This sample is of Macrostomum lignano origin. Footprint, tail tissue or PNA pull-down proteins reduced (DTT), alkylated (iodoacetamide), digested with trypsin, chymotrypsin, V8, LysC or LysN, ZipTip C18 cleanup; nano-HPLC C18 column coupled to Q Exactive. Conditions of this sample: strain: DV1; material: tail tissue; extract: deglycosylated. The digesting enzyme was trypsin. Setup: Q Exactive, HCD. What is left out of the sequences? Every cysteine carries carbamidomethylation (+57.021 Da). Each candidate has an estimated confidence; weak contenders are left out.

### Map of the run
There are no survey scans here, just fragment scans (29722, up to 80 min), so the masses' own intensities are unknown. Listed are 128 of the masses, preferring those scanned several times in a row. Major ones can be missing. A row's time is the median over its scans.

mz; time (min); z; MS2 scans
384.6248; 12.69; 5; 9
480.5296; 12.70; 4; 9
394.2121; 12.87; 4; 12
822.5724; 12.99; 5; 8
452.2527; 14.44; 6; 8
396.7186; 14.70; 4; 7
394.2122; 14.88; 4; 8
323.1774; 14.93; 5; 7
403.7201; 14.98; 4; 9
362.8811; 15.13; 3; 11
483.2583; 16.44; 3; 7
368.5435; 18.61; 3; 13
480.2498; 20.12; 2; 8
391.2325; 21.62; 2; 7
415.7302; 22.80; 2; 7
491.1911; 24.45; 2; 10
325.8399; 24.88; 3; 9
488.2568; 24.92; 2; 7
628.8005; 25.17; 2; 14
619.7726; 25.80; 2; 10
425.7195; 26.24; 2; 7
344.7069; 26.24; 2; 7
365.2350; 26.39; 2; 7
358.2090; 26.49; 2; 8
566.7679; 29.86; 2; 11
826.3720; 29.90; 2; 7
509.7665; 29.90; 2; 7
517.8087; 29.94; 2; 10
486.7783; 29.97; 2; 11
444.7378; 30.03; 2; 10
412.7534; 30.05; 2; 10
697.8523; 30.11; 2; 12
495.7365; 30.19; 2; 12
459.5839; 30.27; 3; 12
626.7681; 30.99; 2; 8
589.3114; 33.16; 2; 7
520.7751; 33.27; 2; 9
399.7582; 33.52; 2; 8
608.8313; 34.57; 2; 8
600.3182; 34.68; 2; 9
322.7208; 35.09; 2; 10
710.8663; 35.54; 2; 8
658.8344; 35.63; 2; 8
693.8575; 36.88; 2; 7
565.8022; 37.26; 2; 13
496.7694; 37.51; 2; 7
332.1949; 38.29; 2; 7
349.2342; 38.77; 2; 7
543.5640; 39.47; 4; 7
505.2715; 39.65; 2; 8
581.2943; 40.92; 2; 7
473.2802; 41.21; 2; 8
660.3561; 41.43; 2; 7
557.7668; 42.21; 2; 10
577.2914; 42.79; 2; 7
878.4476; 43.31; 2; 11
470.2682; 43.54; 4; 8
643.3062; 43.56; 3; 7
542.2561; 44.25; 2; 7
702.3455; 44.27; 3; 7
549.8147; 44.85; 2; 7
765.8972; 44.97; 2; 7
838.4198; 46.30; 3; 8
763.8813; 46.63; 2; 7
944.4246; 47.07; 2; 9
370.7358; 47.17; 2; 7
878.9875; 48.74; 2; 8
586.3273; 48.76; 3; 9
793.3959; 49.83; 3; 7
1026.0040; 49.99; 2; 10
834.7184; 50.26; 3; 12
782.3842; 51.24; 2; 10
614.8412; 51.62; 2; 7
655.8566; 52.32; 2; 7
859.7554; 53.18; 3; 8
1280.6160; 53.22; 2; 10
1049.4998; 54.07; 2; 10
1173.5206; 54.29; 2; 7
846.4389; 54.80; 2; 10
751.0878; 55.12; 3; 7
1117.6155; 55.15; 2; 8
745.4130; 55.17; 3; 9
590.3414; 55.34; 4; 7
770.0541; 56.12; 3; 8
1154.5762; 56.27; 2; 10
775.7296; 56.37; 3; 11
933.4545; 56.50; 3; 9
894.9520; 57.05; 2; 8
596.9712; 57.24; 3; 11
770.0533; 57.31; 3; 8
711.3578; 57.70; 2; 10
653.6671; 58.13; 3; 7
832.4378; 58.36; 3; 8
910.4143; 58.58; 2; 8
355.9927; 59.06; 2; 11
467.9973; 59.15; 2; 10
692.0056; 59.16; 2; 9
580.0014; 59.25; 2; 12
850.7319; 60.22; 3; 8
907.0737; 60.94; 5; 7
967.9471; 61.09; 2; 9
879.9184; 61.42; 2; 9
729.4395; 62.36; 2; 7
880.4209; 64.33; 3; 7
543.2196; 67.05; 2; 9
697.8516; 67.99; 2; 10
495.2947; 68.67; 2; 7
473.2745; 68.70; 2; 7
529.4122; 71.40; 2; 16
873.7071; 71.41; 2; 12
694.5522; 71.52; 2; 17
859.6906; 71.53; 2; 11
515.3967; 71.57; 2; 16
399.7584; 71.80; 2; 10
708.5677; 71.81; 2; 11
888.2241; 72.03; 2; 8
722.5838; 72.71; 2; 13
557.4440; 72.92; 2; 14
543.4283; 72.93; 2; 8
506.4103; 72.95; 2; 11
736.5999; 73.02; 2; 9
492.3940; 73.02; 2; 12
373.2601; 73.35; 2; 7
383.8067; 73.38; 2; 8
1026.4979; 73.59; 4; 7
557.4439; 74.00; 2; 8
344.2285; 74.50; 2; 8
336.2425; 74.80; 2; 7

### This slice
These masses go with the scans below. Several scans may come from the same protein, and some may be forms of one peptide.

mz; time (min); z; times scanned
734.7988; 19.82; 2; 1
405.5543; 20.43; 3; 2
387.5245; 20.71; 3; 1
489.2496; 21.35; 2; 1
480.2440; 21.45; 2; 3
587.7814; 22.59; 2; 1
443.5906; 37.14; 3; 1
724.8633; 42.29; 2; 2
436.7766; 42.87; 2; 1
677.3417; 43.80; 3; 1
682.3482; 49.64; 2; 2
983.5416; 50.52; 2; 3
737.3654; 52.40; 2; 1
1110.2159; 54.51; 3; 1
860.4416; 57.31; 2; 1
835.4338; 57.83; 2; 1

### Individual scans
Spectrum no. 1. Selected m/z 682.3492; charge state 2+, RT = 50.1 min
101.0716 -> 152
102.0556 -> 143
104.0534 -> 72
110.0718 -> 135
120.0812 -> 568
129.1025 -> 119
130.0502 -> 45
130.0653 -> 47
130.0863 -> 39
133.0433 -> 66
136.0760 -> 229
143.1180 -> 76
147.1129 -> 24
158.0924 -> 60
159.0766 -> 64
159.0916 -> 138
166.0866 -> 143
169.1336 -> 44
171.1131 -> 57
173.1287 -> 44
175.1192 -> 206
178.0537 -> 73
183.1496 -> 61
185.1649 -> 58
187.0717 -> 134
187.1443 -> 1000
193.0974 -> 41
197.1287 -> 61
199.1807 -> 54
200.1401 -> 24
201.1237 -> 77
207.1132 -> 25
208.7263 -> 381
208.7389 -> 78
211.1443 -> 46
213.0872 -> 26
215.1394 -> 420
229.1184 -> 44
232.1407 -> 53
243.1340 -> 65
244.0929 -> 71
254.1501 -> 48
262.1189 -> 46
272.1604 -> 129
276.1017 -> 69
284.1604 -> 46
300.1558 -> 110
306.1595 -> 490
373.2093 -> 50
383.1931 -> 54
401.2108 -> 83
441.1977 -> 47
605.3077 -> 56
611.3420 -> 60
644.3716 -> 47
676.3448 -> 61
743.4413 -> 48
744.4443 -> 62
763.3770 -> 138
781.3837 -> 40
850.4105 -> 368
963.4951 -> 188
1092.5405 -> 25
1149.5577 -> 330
Assignment: TLGELSSALADMR
Confidence in the match: very strong, 99%
Peak assignments:
102.06 → immonium E
104.05 → immonium M
143.12 → internal LG-CO
158.09 → y1-NH3
159.08 → internal SA
171.11 → internal LG
173.13 → internal LS-CO
175.12 → y1
187.07 → internal GE
187.14 → a2
197.13 → b2-H2O
201.12 → internal LS
215.14 → b2
243.13 → internal EL
254.15 → b3-H2O
272.16 → b3
300.16 → internal LGE
306.16 → y2
383.19 → b4-H2O
605.31 → y5
676.34 → y6
763.38 → y7
850.41 → y8
963.50 → y9
1092.54 → y10
1149.56 → y11

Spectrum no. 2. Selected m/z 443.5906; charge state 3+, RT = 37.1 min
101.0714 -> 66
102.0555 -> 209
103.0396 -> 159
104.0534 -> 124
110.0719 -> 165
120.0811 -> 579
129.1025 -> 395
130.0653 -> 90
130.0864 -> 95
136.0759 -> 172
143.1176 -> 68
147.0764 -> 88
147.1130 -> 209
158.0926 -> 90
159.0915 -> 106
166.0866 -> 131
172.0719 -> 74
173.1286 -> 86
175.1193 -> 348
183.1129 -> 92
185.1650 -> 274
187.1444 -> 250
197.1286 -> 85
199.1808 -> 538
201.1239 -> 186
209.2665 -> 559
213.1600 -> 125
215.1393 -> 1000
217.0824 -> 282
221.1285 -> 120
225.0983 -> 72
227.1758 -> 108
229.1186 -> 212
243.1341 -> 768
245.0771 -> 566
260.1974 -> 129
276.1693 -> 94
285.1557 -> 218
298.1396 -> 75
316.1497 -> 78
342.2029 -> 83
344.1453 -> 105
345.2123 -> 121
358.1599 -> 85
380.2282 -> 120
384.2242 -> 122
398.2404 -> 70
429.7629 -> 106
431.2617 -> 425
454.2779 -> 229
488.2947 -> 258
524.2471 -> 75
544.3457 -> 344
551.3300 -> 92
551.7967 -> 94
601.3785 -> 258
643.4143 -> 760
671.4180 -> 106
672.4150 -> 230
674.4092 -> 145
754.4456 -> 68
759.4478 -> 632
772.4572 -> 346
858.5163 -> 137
Assignment: LLDEVSALANKR
Confidence in the match: very strong, 99%
Peak assignments:
102.06 → immonium E
158.09 → y1-NH3
175.12 → y1
199.18 → a2
227.18 → b2
298.14 → internal EVS-H2O
316.15 → internal EVS
342.20 → b3
344.15 → internal DEV
358.16 → internal LDE
380.23 → y7²⁺
429.76 → y8²⁺
488.29 → y4
551.80 → y10²⁺
601.38 → y5
672.42 → y6
759.45 → y7
858.52 → y8

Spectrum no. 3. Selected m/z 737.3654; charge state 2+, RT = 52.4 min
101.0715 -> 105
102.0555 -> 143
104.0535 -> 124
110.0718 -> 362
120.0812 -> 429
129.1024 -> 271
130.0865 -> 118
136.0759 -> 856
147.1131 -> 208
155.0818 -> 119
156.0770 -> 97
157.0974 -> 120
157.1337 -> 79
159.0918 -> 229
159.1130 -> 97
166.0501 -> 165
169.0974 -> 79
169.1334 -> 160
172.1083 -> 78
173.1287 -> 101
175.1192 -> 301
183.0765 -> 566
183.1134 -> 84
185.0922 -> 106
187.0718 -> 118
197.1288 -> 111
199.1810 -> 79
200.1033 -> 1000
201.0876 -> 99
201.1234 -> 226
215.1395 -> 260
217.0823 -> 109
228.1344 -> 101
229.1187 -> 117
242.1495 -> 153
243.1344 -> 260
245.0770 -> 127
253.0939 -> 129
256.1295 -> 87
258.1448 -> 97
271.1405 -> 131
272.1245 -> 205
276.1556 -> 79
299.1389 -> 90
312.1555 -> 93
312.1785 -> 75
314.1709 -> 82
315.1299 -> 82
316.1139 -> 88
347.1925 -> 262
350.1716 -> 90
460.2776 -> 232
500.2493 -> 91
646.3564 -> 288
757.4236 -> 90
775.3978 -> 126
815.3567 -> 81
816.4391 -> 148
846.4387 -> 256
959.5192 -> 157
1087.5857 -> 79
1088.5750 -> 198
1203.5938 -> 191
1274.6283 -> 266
Assignment: AQADELAEWLAEK
Confidence in the match: very strong, 99%
Peak assignments:
101.07 → immonium Q
102.06 → immonium E
129.10 → y1-H2O
130.09 → y1-NH3
147.11 → y1
159.09 → immonium W
172.11 → a2
183.08 → b2-NH3
200.10 → b2
258.14 → y2-H2O
271.14 → b3
276.16 → y2
314.17 → internal ELA
315.13 → internal QAD
316.11 → internal ADE
347.19 → y3
460.28 → y4
500.25 → internal LAEW
646.36 → y5
775.40 → y6
846.44 → y7
959.52 → y8
1203.59 → y10
1274.63 → y11

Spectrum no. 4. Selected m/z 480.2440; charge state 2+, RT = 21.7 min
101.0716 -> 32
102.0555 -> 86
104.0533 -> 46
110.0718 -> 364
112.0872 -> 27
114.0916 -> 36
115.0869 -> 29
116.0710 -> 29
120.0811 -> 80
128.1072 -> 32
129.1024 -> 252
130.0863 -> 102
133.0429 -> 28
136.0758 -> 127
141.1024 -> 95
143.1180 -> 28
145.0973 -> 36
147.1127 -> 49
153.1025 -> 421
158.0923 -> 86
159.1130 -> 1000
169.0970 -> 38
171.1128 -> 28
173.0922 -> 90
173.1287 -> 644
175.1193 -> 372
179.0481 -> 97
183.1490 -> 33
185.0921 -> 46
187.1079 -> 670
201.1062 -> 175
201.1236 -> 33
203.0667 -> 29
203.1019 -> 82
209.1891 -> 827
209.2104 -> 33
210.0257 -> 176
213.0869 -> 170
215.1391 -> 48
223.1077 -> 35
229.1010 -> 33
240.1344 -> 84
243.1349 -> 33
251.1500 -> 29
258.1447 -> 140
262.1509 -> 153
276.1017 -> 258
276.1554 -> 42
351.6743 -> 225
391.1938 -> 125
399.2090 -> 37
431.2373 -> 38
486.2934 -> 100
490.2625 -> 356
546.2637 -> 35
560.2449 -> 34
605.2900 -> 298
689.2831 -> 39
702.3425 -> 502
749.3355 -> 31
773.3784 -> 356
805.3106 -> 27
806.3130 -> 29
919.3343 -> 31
Assignment: SVAPDVSER
Confidence in the match: strong, 95%
Peak assignments:
102.06 → immonium E
112.09 → immonium R-NH3
143.12 → internal VA-CO
158.09 → y1-NH3
159.11 → a2
169.10 → b2-H2O
171.11 → internal VA
175.12 → y1
185.09 → internal PD-CO
187.11 → b2
213.09 → internal PD
240.13 → b3-H2O
258.14 → b3
351.67 → y6²⁺
391.19 → y3
490.26 → y4
605.29 → y5
702.34 → y6
773.38 → y7

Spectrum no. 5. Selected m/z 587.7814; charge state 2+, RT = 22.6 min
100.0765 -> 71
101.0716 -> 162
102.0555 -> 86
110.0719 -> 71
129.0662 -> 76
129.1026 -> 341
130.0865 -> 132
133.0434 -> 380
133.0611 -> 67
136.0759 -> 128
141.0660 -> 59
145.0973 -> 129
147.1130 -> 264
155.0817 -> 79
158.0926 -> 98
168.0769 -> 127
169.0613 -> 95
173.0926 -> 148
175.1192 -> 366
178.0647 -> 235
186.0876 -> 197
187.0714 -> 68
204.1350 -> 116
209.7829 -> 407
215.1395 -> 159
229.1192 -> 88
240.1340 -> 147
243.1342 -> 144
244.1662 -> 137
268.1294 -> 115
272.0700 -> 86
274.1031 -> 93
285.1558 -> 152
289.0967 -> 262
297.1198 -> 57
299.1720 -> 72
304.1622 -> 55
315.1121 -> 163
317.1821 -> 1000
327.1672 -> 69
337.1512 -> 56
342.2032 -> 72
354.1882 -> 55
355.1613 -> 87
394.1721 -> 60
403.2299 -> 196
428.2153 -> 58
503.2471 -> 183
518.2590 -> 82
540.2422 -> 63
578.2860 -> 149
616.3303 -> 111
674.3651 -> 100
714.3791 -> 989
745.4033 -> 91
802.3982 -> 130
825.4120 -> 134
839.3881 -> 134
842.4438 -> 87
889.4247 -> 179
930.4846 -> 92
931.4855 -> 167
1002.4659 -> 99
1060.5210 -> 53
Assignment: ATCQPVDVER
Confidence in the match: very strong, 99%
Peak assignments:
101.07 → immonium Q
102.06 → immonium E
133.04 → immonium C(cam)
145.10 → a2
155.08 → b2-H2O
158.09 → y1-NH3
173.09 → b2
175.12 → y1
304.16 → y2
315.11 → b3-H2O
403.23 → y3
518.26 → y4
714.38 → y6
825.41 → y7-NH3
842.44 → y7
1002.47 → y8

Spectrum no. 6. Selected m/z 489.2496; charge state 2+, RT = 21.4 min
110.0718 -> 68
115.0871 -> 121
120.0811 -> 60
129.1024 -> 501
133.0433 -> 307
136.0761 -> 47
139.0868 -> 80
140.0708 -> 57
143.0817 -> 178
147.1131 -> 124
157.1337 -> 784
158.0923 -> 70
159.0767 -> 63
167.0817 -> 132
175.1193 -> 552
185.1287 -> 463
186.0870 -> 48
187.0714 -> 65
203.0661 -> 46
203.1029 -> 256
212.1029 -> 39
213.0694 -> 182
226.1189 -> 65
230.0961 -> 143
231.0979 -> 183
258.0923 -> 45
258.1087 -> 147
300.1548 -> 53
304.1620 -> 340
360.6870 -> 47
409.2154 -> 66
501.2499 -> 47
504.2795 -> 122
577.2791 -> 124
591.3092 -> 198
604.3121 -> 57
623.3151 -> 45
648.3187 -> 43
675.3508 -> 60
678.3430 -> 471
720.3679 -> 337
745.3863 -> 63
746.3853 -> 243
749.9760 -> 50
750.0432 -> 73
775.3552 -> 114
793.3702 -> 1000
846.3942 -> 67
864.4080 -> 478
Assignment: LADSSSIER
Confidence in the match: very strong, 99%
Peak assignments:
157.13 → a2
158.09 → y1-NH3
159.08 → internal AD-CO
175.12 → y1
185.13 → b2
187.07 → internal AD
203.07 → internal DS
300.15 → b3
304.16 → y2
504.28 → y4
591.31 → y5
678.34 → y6
775.36 → y7-H2O
793.37 → y7
846.39 → y8-H2O
864.41 → y8

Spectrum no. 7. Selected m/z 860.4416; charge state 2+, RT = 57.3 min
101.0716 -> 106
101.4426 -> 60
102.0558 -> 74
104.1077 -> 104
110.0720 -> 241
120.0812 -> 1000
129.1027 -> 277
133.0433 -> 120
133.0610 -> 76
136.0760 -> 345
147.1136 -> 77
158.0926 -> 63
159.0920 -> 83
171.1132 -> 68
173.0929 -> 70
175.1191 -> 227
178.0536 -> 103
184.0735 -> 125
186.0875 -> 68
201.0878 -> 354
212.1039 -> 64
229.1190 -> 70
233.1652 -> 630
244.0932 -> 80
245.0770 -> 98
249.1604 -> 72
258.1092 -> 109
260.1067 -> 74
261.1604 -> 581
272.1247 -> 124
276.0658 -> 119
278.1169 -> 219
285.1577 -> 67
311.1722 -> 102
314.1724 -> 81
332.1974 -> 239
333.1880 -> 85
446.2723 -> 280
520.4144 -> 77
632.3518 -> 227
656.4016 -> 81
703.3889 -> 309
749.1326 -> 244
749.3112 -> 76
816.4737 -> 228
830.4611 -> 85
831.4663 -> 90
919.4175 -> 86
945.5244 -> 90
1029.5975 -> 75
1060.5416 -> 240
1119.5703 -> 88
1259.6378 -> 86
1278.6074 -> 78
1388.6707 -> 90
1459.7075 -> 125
Assignment: FLAEAQDEIAWIASR
Confidence in the match: very strong, 99%
Peak assignments:
101.07 → immonium Q
102.06 → immonium E
120.08 → immonium F
158.09 → y1-NH3
159.09 → immonium W
173.09 → internal AE-CO
175.12 → y1
201.09 → internal AE
233.17 → a2
244.09 → internal QD
245.08 → internal DE
261.16 → b2
272.12 → internal AEA
314.17 → internal LAE
332.20 → b3
333.19 → y3
446.27 → y4
632.35 → y5
703.39 → y6
816.47 → y7
945.52 → y8
1060.54 → y9
1259.64 → y11
1388.67 → y12
1459.71 → y13

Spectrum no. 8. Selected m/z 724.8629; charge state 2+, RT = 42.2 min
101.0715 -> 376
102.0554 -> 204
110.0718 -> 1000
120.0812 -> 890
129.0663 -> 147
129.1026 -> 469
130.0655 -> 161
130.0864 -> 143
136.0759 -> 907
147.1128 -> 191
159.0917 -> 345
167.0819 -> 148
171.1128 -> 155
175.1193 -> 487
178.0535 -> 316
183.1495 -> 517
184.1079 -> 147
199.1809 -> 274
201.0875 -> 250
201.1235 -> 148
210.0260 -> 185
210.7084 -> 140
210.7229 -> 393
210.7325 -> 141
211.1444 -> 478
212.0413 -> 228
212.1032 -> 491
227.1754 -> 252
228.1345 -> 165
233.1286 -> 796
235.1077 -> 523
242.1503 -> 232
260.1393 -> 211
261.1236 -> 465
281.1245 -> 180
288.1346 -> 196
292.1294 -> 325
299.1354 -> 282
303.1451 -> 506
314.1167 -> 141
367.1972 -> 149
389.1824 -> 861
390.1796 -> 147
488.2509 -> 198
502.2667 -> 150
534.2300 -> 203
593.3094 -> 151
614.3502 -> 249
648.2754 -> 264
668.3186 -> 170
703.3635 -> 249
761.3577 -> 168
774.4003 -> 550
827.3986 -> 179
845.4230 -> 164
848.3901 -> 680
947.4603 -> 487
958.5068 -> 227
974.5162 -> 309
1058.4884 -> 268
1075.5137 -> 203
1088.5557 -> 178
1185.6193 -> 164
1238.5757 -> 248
Assignment: DFPNSIAGLQEEK with an M+1 precursor
Confidence in the match: strong, 85%
Peak assignments:
101.07 → immonium Q
102.06 → immonium E
120.08 → immonium F
129.10 → y1-H2O
130.09 → y1-NH3
147.11 → y1
235.11 → a2
593.31 → y11²⁺
703.36 → y6
774.40 → y7
974.52 → y9
1088.56 → y10
1185.62 → y11

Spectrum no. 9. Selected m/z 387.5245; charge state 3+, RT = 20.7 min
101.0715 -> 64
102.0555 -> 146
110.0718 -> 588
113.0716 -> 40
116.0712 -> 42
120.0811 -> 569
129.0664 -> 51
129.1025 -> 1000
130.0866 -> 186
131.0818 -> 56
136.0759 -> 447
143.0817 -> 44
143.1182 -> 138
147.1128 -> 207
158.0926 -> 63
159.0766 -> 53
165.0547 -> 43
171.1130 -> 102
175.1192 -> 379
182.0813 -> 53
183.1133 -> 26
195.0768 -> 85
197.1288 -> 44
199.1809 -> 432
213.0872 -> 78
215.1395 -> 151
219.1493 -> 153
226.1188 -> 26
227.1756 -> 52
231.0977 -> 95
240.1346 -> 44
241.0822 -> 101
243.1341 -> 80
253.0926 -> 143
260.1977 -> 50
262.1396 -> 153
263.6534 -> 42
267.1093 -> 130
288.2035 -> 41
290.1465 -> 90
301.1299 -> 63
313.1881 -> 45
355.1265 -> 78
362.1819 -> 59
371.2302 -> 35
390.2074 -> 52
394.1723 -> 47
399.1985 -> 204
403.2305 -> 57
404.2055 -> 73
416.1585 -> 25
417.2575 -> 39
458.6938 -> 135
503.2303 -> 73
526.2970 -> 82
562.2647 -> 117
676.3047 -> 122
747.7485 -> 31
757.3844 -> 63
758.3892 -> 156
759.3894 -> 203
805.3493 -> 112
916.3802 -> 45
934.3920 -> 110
Assignment: LIEENYHDK
Confidence in the match: very strong, 99%
Peak assignments:
102.06 → immonium E
110.07 → immonium H
129.10 → y1-H2O
130.09 → y1-NH3
136.08 → immonium Y
147.11 → y1
199.18 → a2
227.18 → b2
262.14 → y2
394.17 → y6-H2O²⁺
399.20 → y3
416.16 → internal YHD
458.69 → y7-H2O²⁺
562.26 → y4
676.30 → y5
805.35 → y6
916.38 → y7-H2O
934.39 → y7

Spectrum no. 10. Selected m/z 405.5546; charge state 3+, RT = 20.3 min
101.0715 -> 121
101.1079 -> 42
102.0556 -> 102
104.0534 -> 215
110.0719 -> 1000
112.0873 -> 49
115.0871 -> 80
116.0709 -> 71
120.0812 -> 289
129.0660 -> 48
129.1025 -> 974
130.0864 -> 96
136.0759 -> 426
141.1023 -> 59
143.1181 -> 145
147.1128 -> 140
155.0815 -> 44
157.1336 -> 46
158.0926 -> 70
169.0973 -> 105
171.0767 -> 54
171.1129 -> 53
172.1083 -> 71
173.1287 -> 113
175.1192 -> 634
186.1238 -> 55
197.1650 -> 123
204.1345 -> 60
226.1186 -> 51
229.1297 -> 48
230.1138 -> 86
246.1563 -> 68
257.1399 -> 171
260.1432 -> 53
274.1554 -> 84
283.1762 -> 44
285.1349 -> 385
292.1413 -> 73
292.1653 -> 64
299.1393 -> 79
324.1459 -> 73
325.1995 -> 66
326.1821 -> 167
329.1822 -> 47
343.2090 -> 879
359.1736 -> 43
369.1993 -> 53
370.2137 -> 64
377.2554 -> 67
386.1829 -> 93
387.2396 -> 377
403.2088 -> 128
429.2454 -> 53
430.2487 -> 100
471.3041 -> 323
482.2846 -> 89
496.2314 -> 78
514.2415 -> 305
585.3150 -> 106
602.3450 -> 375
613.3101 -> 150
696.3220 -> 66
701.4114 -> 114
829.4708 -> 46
Assignment: HFTQVMKPAR
Confidence in the match: very strong, 99%
Peak assignments:
101.07 → immonium Q
101.11 → immonium K
104.05 → immonium M
110.07 → immonium H
112.09 → immonium R-NH3
120.08 → immonium F
141.10 → internal PA-CO
158.09 → y1-NH3
169.10 → internal PA
172.11 → y3²⁺
175.12 → y1
229.13 → y2-NH3
230.11 → internal TQ
246.16 → y2
257.14 → a2
260.14 → internal MK
285.13 → b2
325.20 → y3-H2O
326.18 → y3-NH3
329.18 → internal TQV
343.21 → y3
359.17 → internal QVM
386.18 → b3
471.30 → y4
496.23 → b4-H2O
514.24 → b4
585.32 → y5-NH3
602.35 → y5
613.31 → b5
701.41 → y6
829.47 → y7

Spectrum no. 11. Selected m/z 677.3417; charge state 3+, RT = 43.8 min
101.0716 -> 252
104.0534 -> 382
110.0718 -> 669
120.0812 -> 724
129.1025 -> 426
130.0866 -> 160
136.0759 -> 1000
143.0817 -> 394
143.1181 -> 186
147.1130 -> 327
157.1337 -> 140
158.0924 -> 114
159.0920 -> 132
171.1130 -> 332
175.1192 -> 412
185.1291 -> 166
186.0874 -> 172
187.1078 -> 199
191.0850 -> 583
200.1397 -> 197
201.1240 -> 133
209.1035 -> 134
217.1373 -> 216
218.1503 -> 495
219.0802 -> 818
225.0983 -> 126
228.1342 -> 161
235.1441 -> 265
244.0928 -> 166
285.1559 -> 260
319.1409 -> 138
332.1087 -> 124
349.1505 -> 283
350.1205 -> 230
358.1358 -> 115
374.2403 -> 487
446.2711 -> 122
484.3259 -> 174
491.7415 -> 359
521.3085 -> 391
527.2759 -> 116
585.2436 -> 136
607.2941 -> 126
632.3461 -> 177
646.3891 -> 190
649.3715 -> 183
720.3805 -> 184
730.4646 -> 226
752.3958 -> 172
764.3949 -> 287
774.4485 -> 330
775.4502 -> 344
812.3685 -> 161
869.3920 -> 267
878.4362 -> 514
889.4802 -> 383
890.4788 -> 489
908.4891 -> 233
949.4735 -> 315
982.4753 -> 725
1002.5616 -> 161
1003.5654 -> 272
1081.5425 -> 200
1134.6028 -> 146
Assignment: LGNLNHAFDVANDQFGVAK
Confidence in the match: very strong, 99%
Peak assignments:
101.07 → immonium Q
110.07 → immonium H
120.08 → immonium F
129.10 → y1-H2O
130.09 → y1-NH3
143.12 → a2
147.11 → y1
171.11 → b2
200.14 → y2-H2O
201.12 → y2-NH3
218.15 → y2
228.13 → internal GVA
285.16 → b3
358.14 → internal NDQ
374.24 → y4
491.74 → b9²⁺
521.31 → y5
632.35 → y6-NH3
649.37 → y6
720.38 → b7
764.39 → y7
878.44 → y8
949.47 → y9
982.48 → b9
1081.54 → b10

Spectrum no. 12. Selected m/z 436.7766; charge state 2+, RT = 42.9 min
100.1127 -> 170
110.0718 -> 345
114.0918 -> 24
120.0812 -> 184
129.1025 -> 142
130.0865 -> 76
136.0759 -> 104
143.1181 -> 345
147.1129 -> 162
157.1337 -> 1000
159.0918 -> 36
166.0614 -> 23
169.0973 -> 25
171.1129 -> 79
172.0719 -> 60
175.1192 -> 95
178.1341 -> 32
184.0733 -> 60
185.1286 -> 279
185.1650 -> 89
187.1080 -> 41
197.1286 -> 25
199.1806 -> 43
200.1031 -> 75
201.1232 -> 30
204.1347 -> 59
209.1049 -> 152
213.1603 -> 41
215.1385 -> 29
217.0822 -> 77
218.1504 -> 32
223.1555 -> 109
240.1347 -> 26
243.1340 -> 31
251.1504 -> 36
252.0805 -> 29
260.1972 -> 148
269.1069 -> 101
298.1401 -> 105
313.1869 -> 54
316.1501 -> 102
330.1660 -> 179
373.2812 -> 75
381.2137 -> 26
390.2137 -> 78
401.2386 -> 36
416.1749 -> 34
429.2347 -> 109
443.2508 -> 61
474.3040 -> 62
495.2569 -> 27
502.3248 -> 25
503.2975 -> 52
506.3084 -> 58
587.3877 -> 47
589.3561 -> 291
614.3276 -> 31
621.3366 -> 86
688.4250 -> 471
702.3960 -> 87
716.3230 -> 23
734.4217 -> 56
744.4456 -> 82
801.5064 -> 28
Assignment: ALVSELLK
Confidence in the match: very strong, 99%
Peak assignments:
129.10 → y1-H2O
130.09 → y1-NH3
147.11 → y1
157.13 → a2
185.13 → b2
260.20 → y2
298.14 → internal VSE-H2O
316.15 → internal VSE
330.17 → internal SEL
373.28 → y3
429.23 → internal LVSE
443.25 → internal SELL
502.32 → y4
589.36 → y5
688.43 → y6
801.51 → y7

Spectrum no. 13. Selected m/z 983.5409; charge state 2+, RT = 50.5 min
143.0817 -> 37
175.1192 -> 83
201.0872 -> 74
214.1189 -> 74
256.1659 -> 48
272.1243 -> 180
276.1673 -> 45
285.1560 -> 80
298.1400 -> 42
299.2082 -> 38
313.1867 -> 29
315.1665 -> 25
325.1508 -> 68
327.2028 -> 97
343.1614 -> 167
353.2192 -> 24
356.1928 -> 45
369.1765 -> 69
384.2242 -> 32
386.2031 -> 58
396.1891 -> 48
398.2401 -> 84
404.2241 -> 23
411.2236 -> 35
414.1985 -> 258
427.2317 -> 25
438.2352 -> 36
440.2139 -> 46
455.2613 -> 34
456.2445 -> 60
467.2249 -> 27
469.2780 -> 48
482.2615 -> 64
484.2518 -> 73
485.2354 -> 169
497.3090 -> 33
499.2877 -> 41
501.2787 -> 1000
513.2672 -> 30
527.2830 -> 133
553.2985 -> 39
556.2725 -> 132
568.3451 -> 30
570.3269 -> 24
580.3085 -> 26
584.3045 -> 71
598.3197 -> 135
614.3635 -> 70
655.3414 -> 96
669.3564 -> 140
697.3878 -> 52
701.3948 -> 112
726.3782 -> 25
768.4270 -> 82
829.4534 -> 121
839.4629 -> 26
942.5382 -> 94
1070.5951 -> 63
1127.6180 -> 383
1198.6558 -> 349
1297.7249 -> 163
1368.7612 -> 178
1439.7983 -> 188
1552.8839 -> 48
Assignment: IGGEQLLGQQAGGEAVALVR
Confidence in the match: strong, 85%
Peak assignments:
175.12 → y1
427.23 → internal LGQQ
467.22 → b5-H2O
485.24 → b5
570.33 → a6
580.31 → b6-H2O
598.32 → b6
768.43 → b8
942.54 → y10
1070.60 → y11
1198.66 → y12
1368.76 → y14

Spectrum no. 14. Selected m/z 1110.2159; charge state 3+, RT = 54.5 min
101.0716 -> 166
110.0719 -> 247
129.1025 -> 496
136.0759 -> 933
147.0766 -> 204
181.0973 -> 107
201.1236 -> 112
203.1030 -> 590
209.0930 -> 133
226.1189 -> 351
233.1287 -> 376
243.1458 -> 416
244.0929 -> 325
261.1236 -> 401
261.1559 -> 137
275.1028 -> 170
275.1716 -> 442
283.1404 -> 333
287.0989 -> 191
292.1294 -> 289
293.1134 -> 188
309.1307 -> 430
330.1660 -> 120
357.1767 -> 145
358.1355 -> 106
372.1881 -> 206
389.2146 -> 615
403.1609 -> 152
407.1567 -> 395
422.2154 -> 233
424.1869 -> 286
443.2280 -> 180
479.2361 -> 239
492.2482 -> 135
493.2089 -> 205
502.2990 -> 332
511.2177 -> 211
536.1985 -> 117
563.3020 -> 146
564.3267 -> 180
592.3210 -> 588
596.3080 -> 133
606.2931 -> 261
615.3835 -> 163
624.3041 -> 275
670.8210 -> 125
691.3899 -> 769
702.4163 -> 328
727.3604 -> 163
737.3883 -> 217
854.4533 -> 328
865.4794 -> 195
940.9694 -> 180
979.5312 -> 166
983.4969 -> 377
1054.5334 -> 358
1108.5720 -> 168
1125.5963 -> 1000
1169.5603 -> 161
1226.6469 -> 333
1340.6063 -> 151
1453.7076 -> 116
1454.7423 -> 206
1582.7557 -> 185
Assignment: none found

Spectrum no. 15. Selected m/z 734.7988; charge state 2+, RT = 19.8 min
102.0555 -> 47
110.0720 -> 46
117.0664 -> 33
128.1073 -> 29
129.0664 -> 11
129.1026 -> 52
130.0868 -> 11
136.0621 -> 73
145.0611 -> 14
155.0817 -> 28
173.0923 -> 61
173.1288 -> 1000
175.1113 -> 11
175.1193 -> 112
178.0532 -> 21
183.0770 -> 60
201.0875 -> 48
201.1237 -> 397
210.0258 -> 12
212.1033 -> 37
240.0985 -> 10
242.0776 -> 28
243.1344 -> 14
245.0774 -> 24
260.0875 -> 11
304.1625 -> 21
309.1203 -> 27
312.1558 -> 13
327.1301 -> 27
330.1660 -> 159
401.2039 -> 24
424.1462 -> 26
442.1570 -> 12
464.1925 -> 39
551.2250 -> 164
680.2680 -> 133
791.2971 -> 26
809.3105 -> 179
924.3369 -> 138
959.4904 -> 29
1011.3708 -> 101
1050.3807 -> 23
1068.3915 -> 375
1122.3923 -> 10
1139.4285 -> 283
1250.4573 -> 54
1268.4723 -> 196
Assignment: SIEAGSDEESCER
Confidence in the match: very strong, 99%
Peak assignments:
102.06 → immonium E
117.07 → internal GS-CO
129.07 → internal AG
145.06 → internal GS
173.09 → internal EA-CO
173.13 → a2
175.12 → y1
183.08 → internal EA-H2O
201.09 → internal EA
201.12 → b2
242.08 → internal GSD-H2O
243.13 → internal IE
245.08 → internal DE
260.09 → internal GSD
304.16 → y2
312.16 → b3-H2O
330.17 → b3
401.20 → b4
464.19 → y3
551.23 → y4
680.27 → y5
791.30 → y6-H2O
809.31 → y6
924.34 → y7
1011.37 → y8
1050.38 → y9-H2O
1068.39 → y9
1122.39 → y10-NH3
1139.43 → y10
1250.46 → y11-H2O
1268.47 → y11

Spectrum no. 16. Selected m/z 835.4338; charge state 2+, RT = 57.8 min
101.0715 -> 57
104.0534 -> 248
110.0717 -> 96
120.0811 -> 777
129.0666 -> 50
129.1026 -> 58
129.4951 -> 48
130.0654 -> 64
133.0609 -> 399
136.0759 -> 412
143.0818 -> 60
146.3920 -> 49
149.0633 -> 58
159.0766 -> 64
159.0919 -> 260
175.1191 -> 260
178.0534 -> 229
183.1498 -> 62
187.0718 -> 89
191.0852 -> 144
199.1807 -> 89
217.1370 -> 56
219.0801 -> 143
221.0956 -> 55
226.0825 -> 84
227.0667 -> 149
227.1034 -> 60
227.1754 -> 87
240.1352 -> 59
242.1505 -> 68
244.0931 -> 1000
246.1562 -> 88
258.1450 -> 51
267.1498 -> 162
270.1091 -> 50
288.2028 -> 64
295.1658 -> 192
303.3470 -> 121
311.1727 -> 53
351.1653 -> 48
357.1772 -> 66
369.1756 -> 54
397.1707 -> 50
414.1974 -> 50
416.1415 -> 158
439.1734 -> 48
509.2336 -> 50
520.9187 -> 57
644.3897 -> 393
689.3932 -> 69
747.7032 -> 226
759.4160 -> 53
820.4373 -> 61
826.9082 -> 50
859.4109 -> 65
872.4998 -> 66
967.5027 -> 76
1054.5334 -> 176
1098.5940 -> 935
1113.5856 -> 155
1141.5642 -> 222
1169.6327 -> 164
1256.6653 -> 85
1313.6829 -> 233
Assignment: DQLGSAPELDWLVAR
Confidence in the match: very strong, 99%
Peak assignments:
101.07 → immonium Q
159.08 → internal SA
159.09 → immonium W
175.12 → y1
226.08 → b2-H2O
227.07 → b2-NH3
227.10 → internal PE
240.14 → internal LGS-H2O
242.15 → internal QL
244.09 → b2
246.16 → y2
258.15 → internal LGS
357.18 → b3
397.17 → b4-NH3
414.20 → b4
644.39 → y5
759.42 → y6
872.50 → y7
1098.59 → y9
1169.63 → y10
1256.67 → y11
1313.68 → y12

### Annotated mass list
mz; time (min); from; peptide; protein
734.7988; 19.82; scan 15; SIEAGSDEESCER; Spectrin beta chain (A0A267EED9)
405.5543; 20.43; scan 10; HFTQVMKPAR; Spectrin beta chain (A0A267EED9)
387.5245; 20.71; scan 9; LIEENYHDK; Spectrin beta chain (A0A267EED9)
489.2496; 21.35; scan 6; LADSSSIER; Spectrin beta chain (A0A267EED9)
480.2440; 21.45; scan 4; SVAPDVSER; Spectrin beta chain (A0A267EED9)
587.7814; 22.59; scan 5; ATCQPVDVER; Spectrin beta chain (A0A267EED9)
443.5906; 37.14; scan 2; LLDEVSALANKR; Spectrin beta chain (A0A267EED9)
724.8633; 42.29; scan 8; DFPNSIAGLQEEK with an M+1 precursor; Spectrin beta chain (A0A267EED9)
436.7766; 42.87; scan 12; ALVSELLK; Spectrin beta chain (A0A267EED9)
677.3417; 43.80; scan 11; LGNLNHAFDVANDQFGVAK; Spectrin beta chain (A0A267EED9)
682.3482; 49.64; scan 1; TLGELSSALADMR; Spectrin beta chain (A0A267EED9)
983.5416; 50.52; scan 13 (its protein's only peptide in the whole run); IGGEQLLGQQAGGEAVALVR; Arf-GAP domain-containing protein (A0A1I8H0E5) (rests on one peptide)
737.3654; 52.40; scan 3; AQADELAEWLAEK; Spectrin beta chain (A0A267EED9)
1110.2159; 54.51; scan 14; no label; -
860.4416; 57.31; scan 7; FLAEAQDEIAWIASR; Spectrin beta chain (A0A267EED9)
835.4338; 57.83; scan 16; DQLGSAPELDWLVAR; Spectrin beta chain (A0A267EED9)

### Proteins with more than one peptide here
- Scans 1, 2, 3, 4, 5, 6, 7, 8, 9, 10, 11, 12, 15 and 16: 14 peptides of Spectrin beta chain (BOX15_Mlig003403g1, A0A267EED9). These scans cover residues 220-238, 318-330, 398-405, 415-424, 427-439, 480-488, 1153-1161, 1245-1256, 1438-1447, 1484-1496, 1862-1876, 2420-2428, 3077-3091 and 3325-3337 of its 4092 residues.